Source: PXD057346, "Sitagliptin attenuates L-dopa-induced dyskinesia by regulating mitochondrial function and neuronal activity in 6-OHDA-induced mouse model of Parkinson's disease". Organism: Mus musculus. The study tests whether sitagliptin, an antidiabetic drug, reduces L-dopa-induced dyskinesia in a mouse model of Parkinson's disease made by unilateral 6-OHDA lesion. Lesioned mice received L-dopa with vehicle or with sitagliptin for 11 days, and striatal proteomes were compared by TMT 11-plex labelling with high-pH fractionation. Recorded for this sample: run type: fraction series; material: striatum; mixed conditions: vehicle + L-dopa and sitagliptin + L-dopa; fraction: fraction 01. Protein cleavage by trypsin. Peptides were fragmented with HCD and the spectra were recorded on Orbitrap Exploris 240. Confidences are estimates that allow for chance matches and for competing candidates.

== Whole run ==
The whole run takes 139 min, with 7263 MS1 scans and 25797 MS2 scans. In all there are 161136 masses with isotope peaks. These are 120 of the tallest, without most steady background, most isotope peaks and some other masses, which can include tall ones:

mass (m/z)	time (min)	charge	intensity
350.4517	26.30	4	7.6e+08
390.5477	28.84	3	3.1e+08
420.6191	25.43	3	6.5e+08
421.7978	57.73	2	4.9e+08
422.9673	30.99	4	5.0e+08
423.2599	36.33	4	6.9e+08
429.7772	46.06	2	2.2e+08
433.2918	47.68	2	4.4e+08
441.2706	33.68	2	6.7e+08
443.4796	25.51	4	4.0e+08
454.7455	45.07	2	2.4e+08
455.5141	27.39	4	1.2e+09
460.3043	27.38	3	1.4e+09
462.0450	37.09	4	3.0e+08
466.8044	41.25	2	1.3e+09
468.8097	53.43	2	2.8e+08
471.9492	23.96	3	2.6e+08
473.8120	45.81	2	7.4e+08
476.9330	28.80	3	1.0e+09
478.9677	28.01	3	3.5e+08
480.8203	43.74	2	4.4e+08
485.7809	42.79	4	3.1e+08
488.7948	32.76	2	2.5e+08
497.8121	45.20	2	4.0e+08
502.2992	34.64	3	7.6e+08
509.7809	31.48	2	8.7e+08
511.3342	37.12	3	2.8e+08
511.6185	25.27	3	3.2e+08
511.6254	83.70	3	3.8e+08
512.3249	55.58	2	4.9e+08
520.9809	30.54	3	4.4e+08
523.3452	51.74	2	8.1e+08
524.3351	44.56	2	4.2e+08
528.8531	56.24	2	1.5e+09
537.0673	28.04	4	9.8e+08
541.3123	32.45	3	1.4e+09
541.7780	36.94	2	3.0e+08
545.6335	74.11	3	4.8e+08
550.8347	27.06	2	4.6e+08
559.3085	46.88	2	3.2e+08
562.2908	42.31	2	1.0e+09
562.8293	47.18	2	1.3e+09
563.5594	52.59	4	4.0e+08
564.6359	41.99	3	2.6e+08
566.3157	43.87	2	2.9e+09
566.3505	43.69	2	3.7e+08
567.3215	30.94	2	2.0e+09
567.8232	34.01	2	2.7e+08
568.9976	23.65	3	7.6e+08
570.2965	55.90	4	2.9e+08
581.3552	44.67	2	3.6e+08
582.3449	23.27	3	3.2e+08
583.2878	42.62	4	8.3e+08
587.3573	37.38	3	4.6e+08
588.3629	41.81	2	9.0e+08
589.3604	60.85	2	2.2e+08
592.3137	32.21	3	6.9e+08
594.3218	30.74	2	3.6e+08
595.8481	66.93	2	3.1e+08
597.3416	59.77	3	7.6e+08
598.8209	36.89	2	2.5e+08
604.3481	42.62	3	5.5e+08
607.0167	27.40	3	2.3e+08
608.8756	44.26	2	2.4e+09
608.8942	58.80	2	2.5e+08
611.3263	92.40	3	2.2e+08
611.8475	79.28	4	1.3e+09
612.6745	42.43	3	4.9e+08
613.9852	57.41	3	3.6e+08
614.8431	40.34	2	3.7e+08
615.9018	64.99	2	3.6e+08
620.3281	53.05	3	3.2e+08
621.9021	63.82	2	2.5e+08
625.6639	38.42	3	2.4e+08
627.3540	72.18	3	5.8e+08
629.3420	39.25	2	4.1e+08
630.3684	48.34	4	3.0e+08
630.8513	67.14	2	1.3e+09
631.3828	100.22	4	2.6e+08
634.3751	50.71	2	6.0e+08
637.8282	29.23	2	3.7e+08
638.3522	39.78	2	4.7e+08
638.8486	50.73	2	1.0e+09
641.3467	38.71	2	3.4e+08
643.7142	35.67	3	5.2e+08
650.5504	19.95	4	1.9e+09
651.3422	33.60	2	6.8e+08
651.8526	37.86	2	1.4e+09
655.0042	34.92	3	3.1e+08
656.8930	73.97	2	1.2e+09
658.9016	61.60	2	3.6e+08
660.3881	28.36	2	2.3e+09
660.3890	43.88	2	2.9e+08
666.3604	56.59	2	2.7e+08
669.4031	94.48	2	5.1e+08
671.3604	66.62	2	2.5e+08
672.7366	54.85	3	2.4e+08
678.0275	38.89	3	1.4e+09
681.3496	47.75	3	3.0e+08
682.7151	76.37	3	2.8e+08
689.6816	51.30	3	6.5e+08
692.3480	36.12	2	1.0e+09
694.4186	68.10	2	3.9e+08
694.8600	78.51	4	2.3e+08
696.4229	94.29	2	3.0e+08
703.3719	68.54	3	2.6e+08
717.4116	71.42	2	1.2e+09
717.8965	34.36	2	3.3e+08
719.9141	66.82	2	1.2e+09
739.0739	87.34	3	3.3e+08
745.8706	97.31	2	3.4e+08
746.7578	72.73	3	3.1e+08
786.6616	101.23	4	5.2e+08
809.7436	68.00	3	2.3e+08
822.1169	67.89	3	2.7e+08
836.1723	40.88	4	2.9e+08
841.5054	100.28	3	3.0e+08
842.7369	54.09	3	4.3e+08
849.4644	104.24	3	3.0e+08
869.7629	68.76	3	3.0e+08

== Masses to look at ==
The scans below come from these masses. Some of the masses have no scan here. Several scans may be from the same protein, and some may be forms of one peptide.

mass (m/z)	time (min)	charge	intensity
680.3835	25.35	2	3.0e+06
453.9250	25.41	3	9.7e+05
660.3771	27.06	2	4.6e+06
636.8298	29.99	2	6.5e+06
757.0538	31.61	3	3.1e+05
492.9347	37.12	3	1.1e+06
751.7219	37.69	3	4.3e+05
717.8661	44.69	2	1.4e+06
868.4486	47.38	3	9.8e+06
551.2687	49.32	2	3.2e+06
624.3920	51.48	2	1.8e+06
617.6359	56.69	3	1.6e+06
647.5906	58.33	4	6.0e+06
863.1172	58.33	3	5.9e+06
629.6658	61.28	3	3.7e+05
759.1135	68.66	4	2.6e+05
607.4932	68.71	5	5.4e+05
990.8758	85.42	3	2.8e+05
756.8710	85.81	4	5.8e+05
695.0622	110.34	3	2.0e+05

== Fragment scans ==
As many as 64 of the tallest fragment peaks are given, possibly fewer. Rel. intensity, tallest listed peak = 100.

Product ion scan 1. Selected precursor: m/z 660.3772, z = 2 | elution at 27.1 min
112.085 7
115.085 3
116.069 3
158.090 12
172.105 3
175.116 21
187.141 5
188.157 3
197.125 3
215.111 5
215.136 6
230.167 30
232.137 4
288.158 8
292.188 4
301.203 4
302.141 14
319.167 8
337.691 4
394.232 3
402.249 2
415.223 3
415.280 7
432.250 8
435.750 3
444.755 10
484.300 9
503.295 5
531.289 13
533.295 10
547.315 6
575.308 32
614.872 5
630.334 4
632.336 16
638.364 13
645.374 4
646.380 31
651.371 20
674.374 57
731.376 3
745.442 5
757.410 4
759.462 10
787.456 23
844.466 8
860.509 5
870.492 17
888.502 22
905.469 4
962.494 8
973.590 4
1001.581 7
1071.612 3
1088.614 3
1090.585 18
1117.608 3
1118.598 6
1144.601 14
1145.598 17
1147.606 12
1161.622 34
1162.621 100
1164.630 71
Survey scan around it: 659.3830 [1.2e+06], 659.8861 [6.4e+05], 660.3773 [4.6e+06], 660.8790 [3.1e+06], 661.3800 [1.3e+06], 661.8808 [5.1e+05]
Labelled peaks:
175.116,y1
232.137,y2
319.167,y3
432.250,y4
533.295,y5
646.380,y6
745.442,y7
905.469,y8
962.494,y9
415.280,b2
575.308,b3
674.374,b4
787.456,b5
394.232,b5 2+
888.502,b6
444.755,b6 2+
1001.581,b7
1088.614,b8
158.090,y1-NH3
215.111,y2-NH3
302.141,y3-NH3
415.223,y4-NH3
870.492,b6-H2O
435.750,b6-H2O 2+
547.315,a3
759.462,a5
860.509,a6
973.590,a7
651.371,p-H2O 2+
187.141,internal IT-CO
197.125,internal IT-H2O
215.136,internal IT
112.085,imm. R-NH3
230.167,intact tag
ID: [+229.1629]-KGC[+57.0215]VITISGR (moderate); or K[+229.1629]GC[+57.0215]VITISGR (very low)
Positional isomers that this scan does not fully resolve.
Source protein: Cytosolic acyl coenzyme A thioester hydrolase (Acot7, Q91V12)

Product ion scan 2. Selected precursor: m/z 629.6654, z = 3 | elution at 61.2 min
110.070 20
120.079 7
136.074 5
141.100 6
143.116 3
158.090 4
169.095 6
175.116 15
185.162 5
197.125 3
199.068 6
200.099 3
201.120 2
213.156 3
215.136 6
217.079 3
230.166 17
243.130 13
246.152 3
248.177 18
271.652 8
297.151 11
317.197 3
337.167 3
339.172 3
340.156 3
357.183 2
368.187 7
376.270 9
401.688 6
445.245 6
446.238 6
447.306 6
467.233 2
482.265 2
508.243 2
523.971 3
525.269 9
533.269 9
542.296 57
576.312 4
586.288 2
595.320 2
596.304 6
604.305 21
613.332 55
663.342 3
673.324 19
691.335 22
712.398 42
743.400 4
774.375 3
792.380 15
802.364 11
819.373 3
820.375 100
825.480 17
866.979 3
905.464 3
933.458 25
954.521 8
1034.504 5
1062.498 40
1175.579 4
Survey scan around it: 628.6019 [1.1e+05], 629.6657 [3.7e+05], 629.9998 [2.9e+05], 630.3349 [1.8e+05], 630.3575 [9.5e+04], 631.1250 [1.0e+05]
Labelled peaks:
175.116,y1
246.152,y2
445.245,y4
542.296,y5
271.652,y5 2+
613.332,y6
712.398,y7
825.480,y8
954.521,y9
317.197,b1
446.238,b2
533.269,b3
604.305,b4
691.335,b5
820.375,b6
933.458,b7
1062.498,b8
1175.579,b9
158.090,y1-NH3
357.183,y3-NH3
525.269,y5-NH3
596.304,y6-NH3
586.288,b4-H2O
673.324,b5-H2O
802.364,b6-H2O
576.312,a4
663.342,a5
792.380,a6
905.464,a7
1034.504,a8
141.100,internal AP-CO
169.095,internal AP
185.162,internal LV-CO
199.068,internal ES-H2O
200.099,internal AQ
213.156,internal LV
215.136,internal EL-CO
217.079,internal ES
243.130,internal EL
297.151,internal PAQ
368.187,internal APAQ
230.166,intact tag
ID: [+229.1629]-SESASELELVAPAQAR (very high)
Source protein: PEX5-related protein (Pex5l, D3YYH0)

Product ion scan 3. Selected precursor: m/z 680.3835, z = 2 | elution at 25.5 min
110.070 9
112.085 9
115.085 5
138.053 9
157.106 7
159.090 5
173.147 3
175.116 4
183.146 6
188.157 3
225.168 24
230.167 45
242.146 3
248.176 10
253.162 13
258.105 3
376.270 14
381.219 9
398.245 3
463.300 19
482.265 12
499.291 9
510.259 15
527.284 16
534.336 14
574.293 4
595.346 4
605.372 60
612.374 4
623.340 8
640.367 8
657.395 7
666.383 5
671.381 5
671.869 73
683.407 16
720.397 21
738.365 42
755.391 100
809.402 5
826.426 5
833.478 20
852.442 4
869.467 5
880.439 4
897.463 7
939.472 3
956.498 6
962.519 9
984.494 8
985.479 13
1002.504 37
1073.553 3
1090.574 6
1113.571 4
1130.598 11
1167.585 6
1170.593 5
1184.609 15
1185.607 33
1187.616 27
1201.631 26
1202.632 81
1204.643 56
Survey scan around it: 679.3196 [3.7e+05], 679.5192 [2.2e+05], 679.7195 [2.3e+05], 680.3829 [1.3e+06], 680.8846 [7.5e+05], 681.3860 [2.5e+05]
Labelled peaks:
376.270,y1
463.300,y2
534.336,y3
605.372,y4
720.397,y5
833.478,y6
962.519,y7
1090.574,y8
398.245,b3
527.284,b4
640.367,b5
755.391,b6
826.426,b7
897.463,b8
984.494,b9
1073.553,y8-NH3
253.162,b2-NH3
381.219,b3-NH3
510.259,b4-NH3
623.340,b5-NH3
738.365,b6-NH3
809.402,b7-NH3
880.439,b8-NH3
499.291,a4
612.374,a5
869.467,a8
956.498,a9
671.381,p-H2O 2+
671.869,p-NH3 2+
242.146,internal LQ
258.105,internal QE
112.085,imm. R-NH3
230.167,intact tag
ID: RLQELDAASK[+229.1629] (very high)
Source protein: Clathrin light chain B (Cltb, Q6IRU5)

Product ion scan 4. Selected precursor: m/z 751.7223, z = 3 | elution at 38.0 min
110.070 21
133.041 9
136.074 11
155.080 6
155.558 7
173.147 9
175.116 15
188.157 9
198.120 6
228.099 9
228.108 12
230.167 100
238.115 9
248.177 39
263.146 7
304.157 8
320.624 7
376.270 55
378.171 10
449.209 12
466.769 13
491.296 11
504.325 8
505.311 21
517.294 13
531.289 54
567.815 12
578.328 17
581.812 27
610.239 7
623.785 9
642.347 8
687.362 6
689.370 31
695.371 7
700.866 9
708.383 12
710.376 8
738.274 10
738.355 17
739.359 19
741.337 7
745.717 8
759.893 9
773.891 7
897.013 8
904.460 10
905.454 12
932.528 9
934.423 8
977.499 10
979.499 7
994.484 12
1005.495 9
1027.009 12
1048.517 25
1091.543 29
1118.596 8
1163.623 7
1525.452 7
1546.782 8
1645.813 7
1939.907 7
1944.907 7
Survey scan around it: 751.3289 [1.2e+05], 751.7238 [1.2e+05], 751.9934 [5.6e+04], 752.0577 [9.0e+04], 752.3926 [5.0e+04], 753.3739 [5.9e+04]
Labelled peaks:
376.270,y1
505.311,y2
994.484,y6
1091.543,y7
904.460,y11 2+
932.528,b4
466.769,b4 2+
531.289,b5 2+
581.812,b6 2+
1546.782,b10
773.891,b10 2+
689.370,y3-H2O
745.717,p-H2O 3+
230.167,intact tag
ID: [+229.1629]-ESK[+229.1629]EETPGTEW[+15.9949]EK[+229.1629] (high)
Source protein: Clathrin light chain B (Cltb, Q6IRU5)

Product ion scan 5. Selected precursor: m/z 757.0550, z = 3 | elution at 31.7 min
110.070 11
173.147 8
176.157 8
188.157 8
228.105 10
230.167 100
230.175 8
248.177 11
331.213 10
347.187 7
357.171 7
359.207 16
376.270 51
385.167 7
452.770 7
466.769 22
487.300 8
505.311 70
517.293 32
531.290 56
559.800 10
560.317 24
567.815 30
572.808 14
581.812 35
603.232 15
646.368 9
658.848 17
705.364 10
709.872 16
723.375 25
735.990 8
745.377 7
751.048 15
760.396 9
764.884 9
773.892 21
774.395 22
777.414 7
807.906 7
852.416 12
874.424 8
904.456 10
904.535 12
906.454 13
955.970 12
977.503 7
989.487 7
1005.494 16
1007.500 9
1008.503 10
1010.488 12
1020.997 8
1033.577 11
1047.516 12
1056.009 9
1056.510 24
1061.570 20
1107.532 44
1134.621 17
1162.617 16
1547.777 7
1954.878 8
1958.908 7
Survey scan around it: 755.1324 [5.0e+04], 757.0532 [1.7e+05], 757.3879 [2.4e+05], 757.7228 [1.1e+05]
Against scan 4, the neutral mass is about 16.00 Da heavier. Recurring here: scan 4's b4 2+, b5 2+, b6 2+, b10 2+, y1 and y2. Moved by the same mass: scan 4's y6 to 1010.488, y7 to 1107.532.
Labelled peaks:
376.270,y1
505.311,y2
723.375,y3
852.416,y4
1010.488,y6
1107.532,y7
955.970,y12 2+
359.207,b1
466.769,b4 2+
1061.570,b5
531.290,b5 2+
1162.617,b6
581.812,b6 2+
658.848,b8 2+
773.892,b10 2+
487.300,y2-H2O
705.364,y3-H2O
572.808,b6-H2O 2+
764.884,b10-H2O 2+
331.213,a1
1033.577,a5
1134.621,a6
751.048,p-H2O 3+
357.171,internal TPGT
385.167,internal ETPG
603.232,internal PGTEW[+31.9898]
230.167,intact tag
774.395,b10 2+ M+1
ID: [+229.1629]-ESK[+229.1629]EETPGTEW[+31.9898]EK[+229.1629] (high)
Source protein: Clathrin light chain B (Cltb, Q6IRU5)

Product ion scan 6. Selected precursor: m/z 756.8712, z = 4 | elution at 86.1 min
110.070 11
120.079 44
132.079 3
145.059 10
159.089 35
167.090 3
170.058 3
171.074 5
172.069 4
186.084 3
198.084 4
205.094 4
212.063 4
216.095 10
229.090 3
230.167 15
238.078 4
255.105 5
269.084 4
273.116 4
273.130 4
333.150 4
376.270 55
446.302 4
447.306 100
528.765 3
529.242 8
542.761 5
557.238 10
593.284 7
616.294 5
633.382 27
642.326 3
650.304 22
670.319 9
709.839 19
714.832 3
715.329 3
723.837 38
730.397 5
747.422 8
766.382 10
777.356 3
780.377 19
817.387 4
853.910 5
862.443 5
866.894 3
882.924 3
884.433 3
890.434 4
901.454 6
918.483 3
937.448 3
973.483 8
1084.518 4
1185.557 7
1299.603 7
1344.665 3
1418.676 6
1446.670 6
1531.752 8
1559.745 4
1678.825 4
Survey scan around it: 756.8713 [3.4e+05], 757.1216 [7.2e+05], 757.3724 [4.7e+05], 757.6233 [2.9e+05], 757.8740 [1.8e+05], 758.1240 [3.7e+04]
Labelled peaks:
376.270,y1
447.306,y2
633.382,y3
747.422,y4
918.483,y6
145.059,b2
216.095,b3
557.238,b6
670.319,b7
817.387,b8
973.483,b9
1185.557,b11
593.284,b11 2+
1299.603,b12
650.304,b12 2+
1446.670,b13
723.837,b13 2+
1559.745,b14
780.377,b14 2+
853.910,b15 2+
730.397,y4-NH3
901.454,y6-NH3
198.084,b3-H2O
714.832,b13-H2O 2+
715.329,b13-NH3 2+
937.448,b17-H2O 2+
529.242,a6
642.326,a7
1418.676,a13
1531.752,a14
172.069,internal GN
186.084,internal GQ
205.094,internal FG
229.090,internal NN
255.105,internal GQS-H2O
273.116,internal GQS
333.150,internal FGQ
110.070,imm. H
120.079,imm. F
159.089,imm. W
230.167,intact tag
ID: SGAFGHLFRPDNFIFGQSGAGNNWAK[+229.1629] (very high)
Source protein: Tubulin beta-3 chain (Tubb3, Q9ERD7)

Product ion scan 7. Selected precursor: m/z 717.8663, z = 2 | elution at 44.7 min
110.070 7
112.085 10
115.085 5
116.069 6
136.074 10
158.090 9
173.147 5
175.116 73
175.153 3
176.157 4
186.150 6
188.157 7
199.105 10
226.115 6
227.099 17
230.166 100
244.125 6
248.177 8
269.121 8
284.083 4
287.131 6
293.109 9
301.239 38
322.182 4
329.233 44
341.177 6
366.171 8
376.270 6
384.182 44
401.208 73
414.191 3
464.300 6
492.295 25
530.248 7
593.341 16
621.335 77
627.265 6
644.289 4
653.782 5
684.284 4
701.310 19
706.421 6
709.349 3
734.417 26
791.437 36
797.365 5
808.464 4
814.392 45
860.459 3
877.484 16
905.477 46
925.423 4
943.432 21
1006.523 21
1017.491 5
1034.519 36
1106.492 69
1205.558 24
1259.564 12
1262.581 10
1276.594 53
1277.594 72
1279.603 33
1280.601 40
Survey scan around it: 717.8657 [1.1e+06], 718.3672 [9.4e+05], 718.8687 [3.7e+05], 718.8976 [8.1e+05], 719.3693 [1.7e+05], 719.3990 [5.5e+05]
Labelled peaks:
175.116,y1
401.208,y3
530.248,y4
644.289,y5
701.310,y6
814.392,y7
943.432,y8
1106.492,y9
329.233,b1
492.295,b2
621.335,b3
734.417,b4
791.437,b5
905.477,b6
1034.519,b7
158.090,y1-NH3
287.131,y2-NH3
384.182,y3-NH3
627.265,y5-NH3
684.284,y6-NH3
797.365,y7-NH3
925.423,y8-H2O
1017.491,b7-NH3
301.239,a1
464.300,a2
593.341,a3
706.421,a4
877.484,a6
1006.523,a7
709.349,p-NH3 2+
199.105,internal EP-CO
227.099,internal EP
293.109,internal YE
414.191,internal ELGN
112.085,imm. R-NH3
136.074,imm. Y
230.166,intact tag
ID: [+229.1629]-VYELGNEPER (very high)
Source protein: AT-rich interactive domain-containing protein 1B (Arid1b, E9Q4N7)

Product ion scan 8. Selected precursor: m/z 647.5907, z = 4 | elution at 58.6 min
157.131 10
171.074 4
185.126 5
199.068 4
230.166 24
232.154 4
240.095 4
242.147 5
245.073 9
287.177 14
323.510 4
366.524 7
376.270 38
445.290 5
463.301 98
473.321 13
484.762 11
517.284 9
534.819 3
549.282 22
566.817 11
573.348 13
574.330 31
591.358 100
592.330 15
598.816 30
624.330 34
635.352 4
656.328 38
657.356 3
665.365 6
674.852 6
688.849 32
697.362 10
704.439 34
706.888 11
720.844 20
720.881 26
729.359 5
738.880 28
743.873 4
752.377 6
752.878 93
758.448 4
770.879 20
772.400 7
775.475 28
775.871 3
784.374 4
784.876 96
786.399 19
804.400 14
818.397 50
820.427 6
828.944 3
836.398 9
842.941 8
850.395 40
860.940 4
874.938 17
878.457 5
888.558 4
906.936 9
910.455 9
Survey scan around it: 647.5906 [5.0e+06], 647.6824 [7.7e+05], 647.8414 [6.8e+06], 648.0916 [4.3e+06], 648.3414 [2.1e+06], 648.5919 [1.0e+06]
Labelled peaks:
376.270,y1
463.301,y2
232.154,y2 2+
591.358,y3
704.439,y4
775.475,y5
888.558,y6
574.330,y8 2+
484.762,b4 2+
549.282,b5 2+
598.816,b6 2+
656.328,b7 2+
720.844,b8 2+
784.876,b9 2+
850.395,b10 2+
906.936,b11 2+
445.290,y2-H2O
573.348,y3-H2O
287.177,y3-H2O 2+
758.448,y5-NH3
775.871,b9-H2O 2+
157.131,internal LA-CO
185.126,internal LA
242.147,internal IQ
245.073,internal DE
230.166,intact tag
ID: [+229.1629]-M[+15.9949]SM[+15.9949]K[+229.1629]EVDEQMLAIQSK[+229.1629] (very high)
Source protein: Tubulin beta-3 chain (Tubb3, Q9ERD7)

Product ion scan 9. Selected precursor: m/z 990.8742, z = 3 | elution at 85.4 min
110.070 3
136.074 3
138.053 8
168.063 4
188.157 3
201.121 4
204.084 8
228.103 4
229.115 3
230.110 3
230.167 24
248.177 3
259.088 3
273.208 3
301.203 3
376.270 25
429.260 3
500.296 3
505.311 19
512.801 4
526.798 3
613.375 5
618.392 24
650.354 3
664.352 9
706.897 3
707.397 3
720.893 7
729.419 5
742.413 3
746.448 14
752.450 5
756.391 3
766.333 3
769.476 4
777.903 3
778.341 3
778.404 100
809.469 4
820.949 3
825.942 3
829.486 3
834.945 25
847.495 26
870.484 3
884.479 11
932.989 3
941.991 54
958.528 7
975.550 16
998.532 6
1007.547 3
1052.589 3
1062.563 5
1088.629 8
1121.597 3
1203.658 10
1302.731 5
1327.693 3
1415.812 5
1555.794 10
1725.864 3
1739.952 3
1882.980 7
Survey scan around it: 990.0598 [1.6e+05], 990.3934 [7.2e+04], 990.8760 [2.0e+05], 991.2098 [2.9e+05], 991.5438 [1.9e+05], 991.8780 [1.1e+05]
Labelled peaks:
376.270,y1
505.311,y2
618.392,y3
746.448,y4
847.495,y5
975.550,y6
1088.629,y7
1203.658,y8
1302.731,y9
1415.812,y10
301.203,b1
429.260,b2
500.296,b3
613.375,b4
769.476,b5
1052.589,b8
526.798,b8 2+
1327.693,b11
664.352,b11 2+
720.893,b12 2+
1555.794,b13
778.404,b13 2+
834.945,b14 2+
884.479,b15 2+
1882.980,b16
941.991,b16 2+
998.532,b17 2+
1062.563,b18 2+
729.419,y4-NH3
829.486,y5-H2O
958.528,y6-NH3
752.450,b5-NH3
809.469,b6-NH3
825.942,b14-H2O 2+
932.989,b16-H2O 2+
273.208,a1
201.121,internal SL
229.115,internal LD
230.110,internal QT
230.167,intact tag
ID: [+229.1629]-AQALRGPETSSLDLVDIQTQLEK[+229.1629] (very high)
Source protein: PEX5-related protein (Pex5l, D3YYH0)

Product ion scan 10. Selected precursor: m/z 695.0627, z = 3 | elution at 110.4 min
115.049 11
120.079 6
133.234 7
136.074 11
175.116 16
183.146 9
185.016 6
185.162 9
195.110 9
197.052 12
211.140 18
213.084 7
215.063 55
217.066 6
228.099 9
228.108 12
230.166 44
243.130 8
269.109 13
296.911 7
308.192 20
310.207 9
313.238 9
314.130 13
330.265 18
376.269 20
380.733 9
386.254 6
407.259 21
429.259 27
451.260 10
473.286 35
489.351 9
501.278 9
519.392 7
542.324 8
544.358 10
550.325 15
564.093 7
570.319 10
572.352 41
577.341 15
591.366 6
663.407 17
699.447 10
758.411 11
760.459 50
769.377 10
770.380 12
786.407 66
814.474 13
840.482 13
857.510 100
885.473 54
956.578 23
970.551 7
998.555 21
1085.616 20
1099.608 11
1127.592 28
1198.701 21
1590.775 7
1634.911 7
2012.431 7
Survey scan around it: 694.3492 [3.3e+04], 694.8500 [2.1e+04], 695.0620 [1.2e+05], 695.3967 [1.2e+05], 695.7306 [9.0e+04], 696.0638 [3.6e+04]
Labelled peaks:
175.116,y1
451.260,y3
550.325,y4
663.407,y5
760.459,y6
380.733,y6 2+
857.510,y7
429.259,y7 2+
956.578,y8
1085.616,y9
1198.701,y10
786.407,b4
885.473,b5
998.555,b6
1127.592,b7
840.482,y7-NH3
769.377,b4-NH3
758.411,a4
1099.608,a7
183.146,internal PI-CO
195.110,internal PP
211.140,internal PI
243.130,internal LE
308.192,internal PPI
310.207,internal PIV
407.259,internal VPPI
570.319,internal PPIVY
136.074,imm. Y
230.166,intact tag
ID: [+229.1629]-NVDK[+100.0160]VLEVPPIVYLR (high)
Source protein: Cytosolic acyl coenzyme A thioester hydrolase (Acot7, Q91V12)

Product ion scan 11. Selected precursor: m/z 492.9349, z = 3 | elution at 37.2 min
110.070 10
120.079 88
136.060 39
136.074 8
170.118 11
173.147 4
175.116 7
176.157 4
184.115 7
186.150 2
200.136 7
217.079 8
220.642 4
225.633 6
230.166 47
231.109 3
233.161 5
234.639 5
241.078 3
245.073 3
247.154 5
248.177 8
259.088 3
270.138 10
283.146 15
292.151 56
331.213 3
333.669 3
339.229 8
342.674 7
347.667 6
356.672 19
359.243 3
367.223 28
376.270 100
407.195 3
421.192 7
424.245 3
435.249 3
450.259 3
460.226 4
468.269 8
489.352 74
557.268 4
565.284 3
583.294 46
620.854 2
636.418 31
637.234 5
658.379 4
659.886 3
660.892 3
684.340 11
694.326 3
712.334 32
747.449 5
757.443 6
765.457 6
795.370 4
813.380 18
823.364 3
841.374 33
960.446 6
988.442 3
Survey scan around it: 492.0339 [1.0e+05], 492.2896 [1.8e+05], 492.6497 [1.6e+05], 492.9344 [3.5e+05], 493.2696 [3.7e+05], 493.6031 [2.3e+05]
Labelled peaks:
376.270,y1
489.352,y2
636.418,y3
765.457,y4
367.223,b1
184.115,b1 2+
468.269,b2
234.639,b2 2+
583.294,b3
292.151,b3 2+
712.334,b4
356.672,b4 2+
841.374,b5
421.192,b5 2+
988.442,b6
359.243,y1-NH3
747.449,y4-H2O
450.259,b2-H2O
225.633,b2-H2O 2+
565.284,b3-H2O
283.146,b3-H2O 2+
694.326,b4-H2O
347.667,b4-H2O 2+
823.364,b5-H2O
339.229,a1
684.340,a4
813.380,a5
960.446,a6
217.079,internal TD
241.078,internal EE-H2O
245.073,internal DE
259.088,internal EE
110.070,imm. H
120.079,imm. F
230.166,intact tag
ID: [+229.1629]-HTDEEFLK[+229.1629] (very high)
Source protein: Integrin-linked kinase-associated serine/threonine phosphatase 2C (Ilkap, Q8R0F6)

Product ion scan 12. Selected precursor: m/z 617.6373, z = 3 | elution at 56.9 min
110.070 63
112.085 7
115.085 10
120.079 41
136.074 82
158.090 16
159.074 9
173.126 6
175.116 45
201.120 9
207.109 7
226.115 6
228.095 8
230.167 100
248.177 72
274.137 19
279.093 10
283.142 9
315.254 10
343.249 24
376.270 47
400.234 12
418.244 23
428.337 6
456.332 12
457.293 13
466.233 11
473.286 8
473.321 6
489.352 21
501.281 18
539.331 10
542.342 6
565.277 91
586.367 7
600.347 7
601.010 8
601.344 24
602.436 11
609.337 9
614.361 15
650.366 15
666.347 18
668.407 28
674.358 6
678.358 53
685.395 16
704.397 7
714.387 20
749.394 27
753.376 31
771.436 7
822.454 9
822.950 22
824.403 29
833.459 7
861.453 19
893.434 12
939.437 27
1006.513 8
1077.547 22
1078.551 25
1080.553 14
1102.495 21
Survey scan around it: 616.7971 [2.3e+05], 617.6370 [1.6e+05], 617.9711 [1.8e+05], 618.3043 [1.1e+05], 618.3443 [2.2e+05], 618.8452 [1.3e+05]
Labelled peaks:
175.116,y1
466.233,y3
666.347,y5
753.376,y6
939.437,y8
1102.495,y9
418.244,b2
565.277,b3
678.358,b4
749.394,b5
158.090,y1-NH3
400.234,b2-H2O
501.281,b3-CH4SO
614.361,b4-CH4SO
685.395,b5-CH4SO
650.366,a4
112.085,imm. R-NH3
136.074,imm. Y
230.167,intact tag
ID: [+229.1629]-STM[+15.9949]LAYDASSIQYR (very high)
Source protein: Gamma-aminobutyric acid receptor subunit beta-2 (Gabrb2, P63137)

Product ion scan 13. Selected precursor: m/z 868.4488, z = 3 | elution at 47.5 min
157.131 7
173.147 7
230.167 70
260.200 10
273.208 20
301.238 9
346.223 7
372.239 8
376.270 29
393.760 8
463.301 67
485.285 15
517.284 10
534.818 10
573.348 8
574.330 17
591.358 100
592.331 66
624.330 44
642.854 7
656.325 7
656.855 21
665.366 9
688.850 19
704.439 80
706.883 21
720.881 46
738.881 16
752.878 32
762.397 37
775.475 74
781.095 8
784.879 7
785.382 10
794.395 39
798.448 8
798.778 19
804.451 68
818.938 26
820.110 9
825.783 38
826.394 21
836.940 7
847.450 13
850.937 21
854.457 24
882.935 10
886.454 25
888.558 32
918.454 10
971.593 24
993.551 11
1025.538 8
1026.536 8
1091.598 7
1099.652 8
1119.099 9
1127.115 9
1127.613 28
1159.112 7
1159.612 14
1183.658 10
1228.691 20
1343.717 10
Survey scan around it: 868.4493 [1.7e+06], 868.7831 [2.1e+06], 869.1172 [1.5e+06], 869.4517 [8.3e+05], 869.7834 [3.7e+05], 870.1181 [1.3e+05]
Labelled peaks:
376.270,y1
463.301,y2
591.358,y3
704.439,y4
775.475,y5
888.558,y6
656.325,b7 2+
784.879,b9 2+
573.348,y3-H2O
574.330,y3-NH3
971.593,y7-CH4SO
1099.652,y8-CH4SO
1228.691,y9-CH4SO
1343.717,y10-CH4SO
230.167,intact tag
785.382,b9 2+ M+1
ID: [+229.1629]-M[+31.9898]SMK[+229.1629]EVDEQM[+15.9949]LAIQSK[+229.1629] (very low); or [+229.1629]-MSM[+31.9898]K[+229.1629]EVDEQM[+15.9949]LAIQSK[+229.1629] (very low)
Positional isomers that this scan does not fully resolve.
Source protein: Tubulin beta-3 chain (Tubb3, Q9ERD7), if the peptide is right

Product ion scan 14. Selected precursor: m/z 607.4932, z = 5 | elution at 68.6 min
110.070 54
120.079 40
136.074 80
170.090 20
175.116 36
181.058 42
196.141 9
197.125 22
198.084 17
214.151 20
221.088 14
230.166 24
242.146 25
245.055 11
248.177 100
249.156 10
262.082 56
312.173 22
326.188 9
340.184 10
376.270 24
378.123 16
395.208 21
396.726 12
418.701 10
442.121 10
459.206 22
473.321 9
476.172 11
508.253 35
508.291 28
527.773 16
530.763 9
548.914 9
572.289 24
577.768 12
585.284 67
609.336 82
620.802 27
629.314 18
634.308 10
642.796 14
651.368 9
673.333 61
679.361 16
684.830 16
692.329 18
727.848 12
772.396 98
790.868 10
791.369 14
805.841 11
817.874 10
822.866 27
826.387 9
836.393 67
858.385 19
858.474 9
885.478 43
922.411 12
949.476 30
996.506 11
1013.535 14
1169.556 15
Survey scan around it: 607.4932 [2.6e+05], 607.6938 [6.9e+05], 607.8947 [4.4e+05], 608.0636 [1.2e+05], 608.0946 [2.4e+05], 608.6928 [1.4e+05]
Labelled peaks:
175.116,y1
312.173,y2
459.206,y3
572.289,y4
673.333,y5
836.393,y6
418.701,y6 2+
949.476,y7
577.768,b8 2+
634.308,b9 2+
822.866,b12 2+
858.385,b13 2+
922.411,b14 2+
395.208,y3-CH4SO
508.291,y4-CH4SO
609.336,y5-CH4SO
772.396,y6-CH4SO
885.478,y7-CH4SO
1013.535,y8-CH4SO
530.763,y8-NH3 2+
378.123,internal FDD
110.070,imm. H
120.079,imm. F
136.074,imm. Y
230.166,intact tag
ID: [+229.1629]-NM[+15.9949]VDPSQHIFDDAQLQIYTLM[+15.9949]HR (very high)
Source protein: Regulator of G-protein signaling 20 (Rgs20, Q9QZB1)

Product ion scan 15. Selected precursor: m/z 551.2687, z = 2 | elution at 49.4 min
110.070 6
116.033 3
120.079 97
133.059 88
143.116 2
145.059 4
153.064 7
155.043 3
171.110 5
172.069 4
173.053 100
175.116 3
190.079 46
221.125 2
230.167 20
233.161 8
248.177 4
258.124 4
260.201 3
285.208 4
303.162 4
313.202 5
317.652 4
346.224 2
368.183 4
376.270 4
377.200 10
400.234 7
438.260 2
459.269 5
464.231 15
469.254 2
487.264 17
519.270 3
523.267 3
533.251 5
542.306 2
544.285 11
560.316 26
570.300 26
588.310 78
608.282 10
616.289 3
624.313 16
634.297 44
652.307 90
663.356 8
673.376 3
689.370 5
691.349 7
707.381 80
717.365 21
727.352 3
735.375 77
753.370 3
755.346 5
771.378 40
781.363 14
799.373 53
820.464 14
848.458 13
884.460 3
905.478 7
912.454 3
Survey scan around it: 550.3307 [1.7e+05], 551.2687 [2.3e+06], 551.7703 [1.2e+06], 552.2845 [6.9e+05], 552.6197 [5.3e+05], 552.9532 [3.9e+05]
Labelled peaks:
133.059,y1
190.079,y2
303.162,y3
377.200,b1
464.231,b2
652.307,b4
799.373,b5
912.454,b6
116.033,y1-NH3
172.069,y2-H2O
173.053,y2-NH3
400.234,b2-CH4SO
487.264,b3-CH4SO
533.251,b3-H2O
588.310,b4-CH4SO
634.297,b4-H2O
735.375,b5-CH4SO
781.363,b5-H2O
848.458,b6-CH4SO
905.478,b7-CH4SO
523.267,a3
624.313,a4
771.378,a5
884.460,a6
519.270,p-CH4SO 2+
143.116,internal IG-CO
171.110,internal IG
120.079,imm. F
230.167,intact tag
ID: [+229.1629]-M[+15.9949]SSTFIGN (very high)
Source protein: Tubulin beta-3 chain (Tubb3, Q9ERD7)

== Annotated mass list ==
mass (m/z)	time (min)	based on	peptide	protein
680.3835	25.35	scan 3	RLQELDAASK[+229.1629]	Cltb
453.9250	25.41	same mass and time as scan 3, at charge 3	RLQELDAASK[+229.1629]	Cltb
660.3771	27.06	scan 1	[+229.1629]-KGC[+57.0215]VITISGR (site uncertain)	Acot7
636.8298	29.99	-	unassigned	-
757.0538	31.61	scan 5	[+229.1629]-ESK[+229.1629]EETPGTEW[+31.9898]EK[+229.1629]	Cltb
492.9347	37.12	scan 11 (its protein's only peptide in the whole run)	[+229.1629]-HTDEEFLK[+229.1629]	Ilkap (rests on one peptide)
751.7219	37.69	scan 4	[+229.1629]-ESK[+229.1629]EETPGTEW[+15.9949]EK[+229.1629]	Cltb
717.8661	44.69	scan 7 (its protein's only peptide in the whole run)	[+229.1629]-VYELGNEPER	Arid1b (rests on one peptide)
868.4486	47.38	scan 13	[+229.1629]-M[+31.9898]SMK[+229.1629]EVDEQM[+15.9949]LAIQSK[+229.1629] (only a guess)	Tubb3, if the peptide is right
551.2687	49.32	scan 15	[+229.1629]-M[+15.9949]SSTFIGN	Tubb3
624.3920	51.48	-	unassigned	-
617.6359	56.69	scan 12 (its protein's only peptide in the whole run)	[+229.1629]-STM[+15.9949]LAYDASSIQYR	Gabrb2 (rests on one peptide)
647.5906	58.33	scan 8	[+229.1629]-M[+15.9949]SM[+15.9949]K[+229.1629]EVDEQMLAIQSK[+229.1629]	Tubb3
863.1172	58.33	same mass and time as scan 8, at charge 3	[+229.1629]-M[+15.9949]SM[+15.9949]K[+229.1629]EVDEQMLAIQSK[+229.1629]	Tubb3
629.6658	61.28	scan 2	[+229.1629]-SESASELELVAPAQAR	Pex5l
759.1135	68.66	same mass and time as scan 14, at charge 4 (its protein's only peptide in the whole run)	[+229.1629]-NM[+15.9949]VDPSQHIFDDAQLQIYTLM[+15.9949]HR	Rgs20 (rests on one peptide)
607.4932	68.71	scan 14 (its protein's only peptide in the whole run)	[+229.1629]-NM[+15.9949]VDPSQHIFDDAQLQIYTLM[+15.9949]HR	Rgs20 (rests on one peptide)
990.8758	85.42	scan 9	[+229.1629]-AQALRGPETSSLDLVDIQTQLEK[+229.1629]	Pex5l
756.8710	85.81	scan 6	SGAFGHLFRPDNFIFGQSGAGNNWAK[+229.1629]	Tubb3
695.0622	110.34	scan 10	[+229.1629]-NVDK[+100.0160]VLEVPPIVYLR	Acot7

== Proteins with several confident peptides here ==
- Scans 1 and 10: 2 peptides of Cytosolic acyl coenzyme A thioester hydrolase (Acot7, Q91V12). These scans cover residues 170-184 and 287-296 of its 381 residues.
- Scans 2 and 9: 2 peptides of PEX5-related protein (Pex5l, D3YYH0). These scans cover residues 119-141 and 194-209 of its 591 residues.
- Scans 3, 4 and 5: 2 peptides of Clathrin light chain B (Cltb, Q6IRU5). These scans cover residues 113-122 and 182-194 of its 229 residues.
- Scans 6, 8 and 15: 3 peptides of Tubulin beta-3 chain (Tubb3, Q9ERD7). These scans cover residues 78-103, 321-336 and 363-370 of its 450 residues. Scan 13 may belong here too.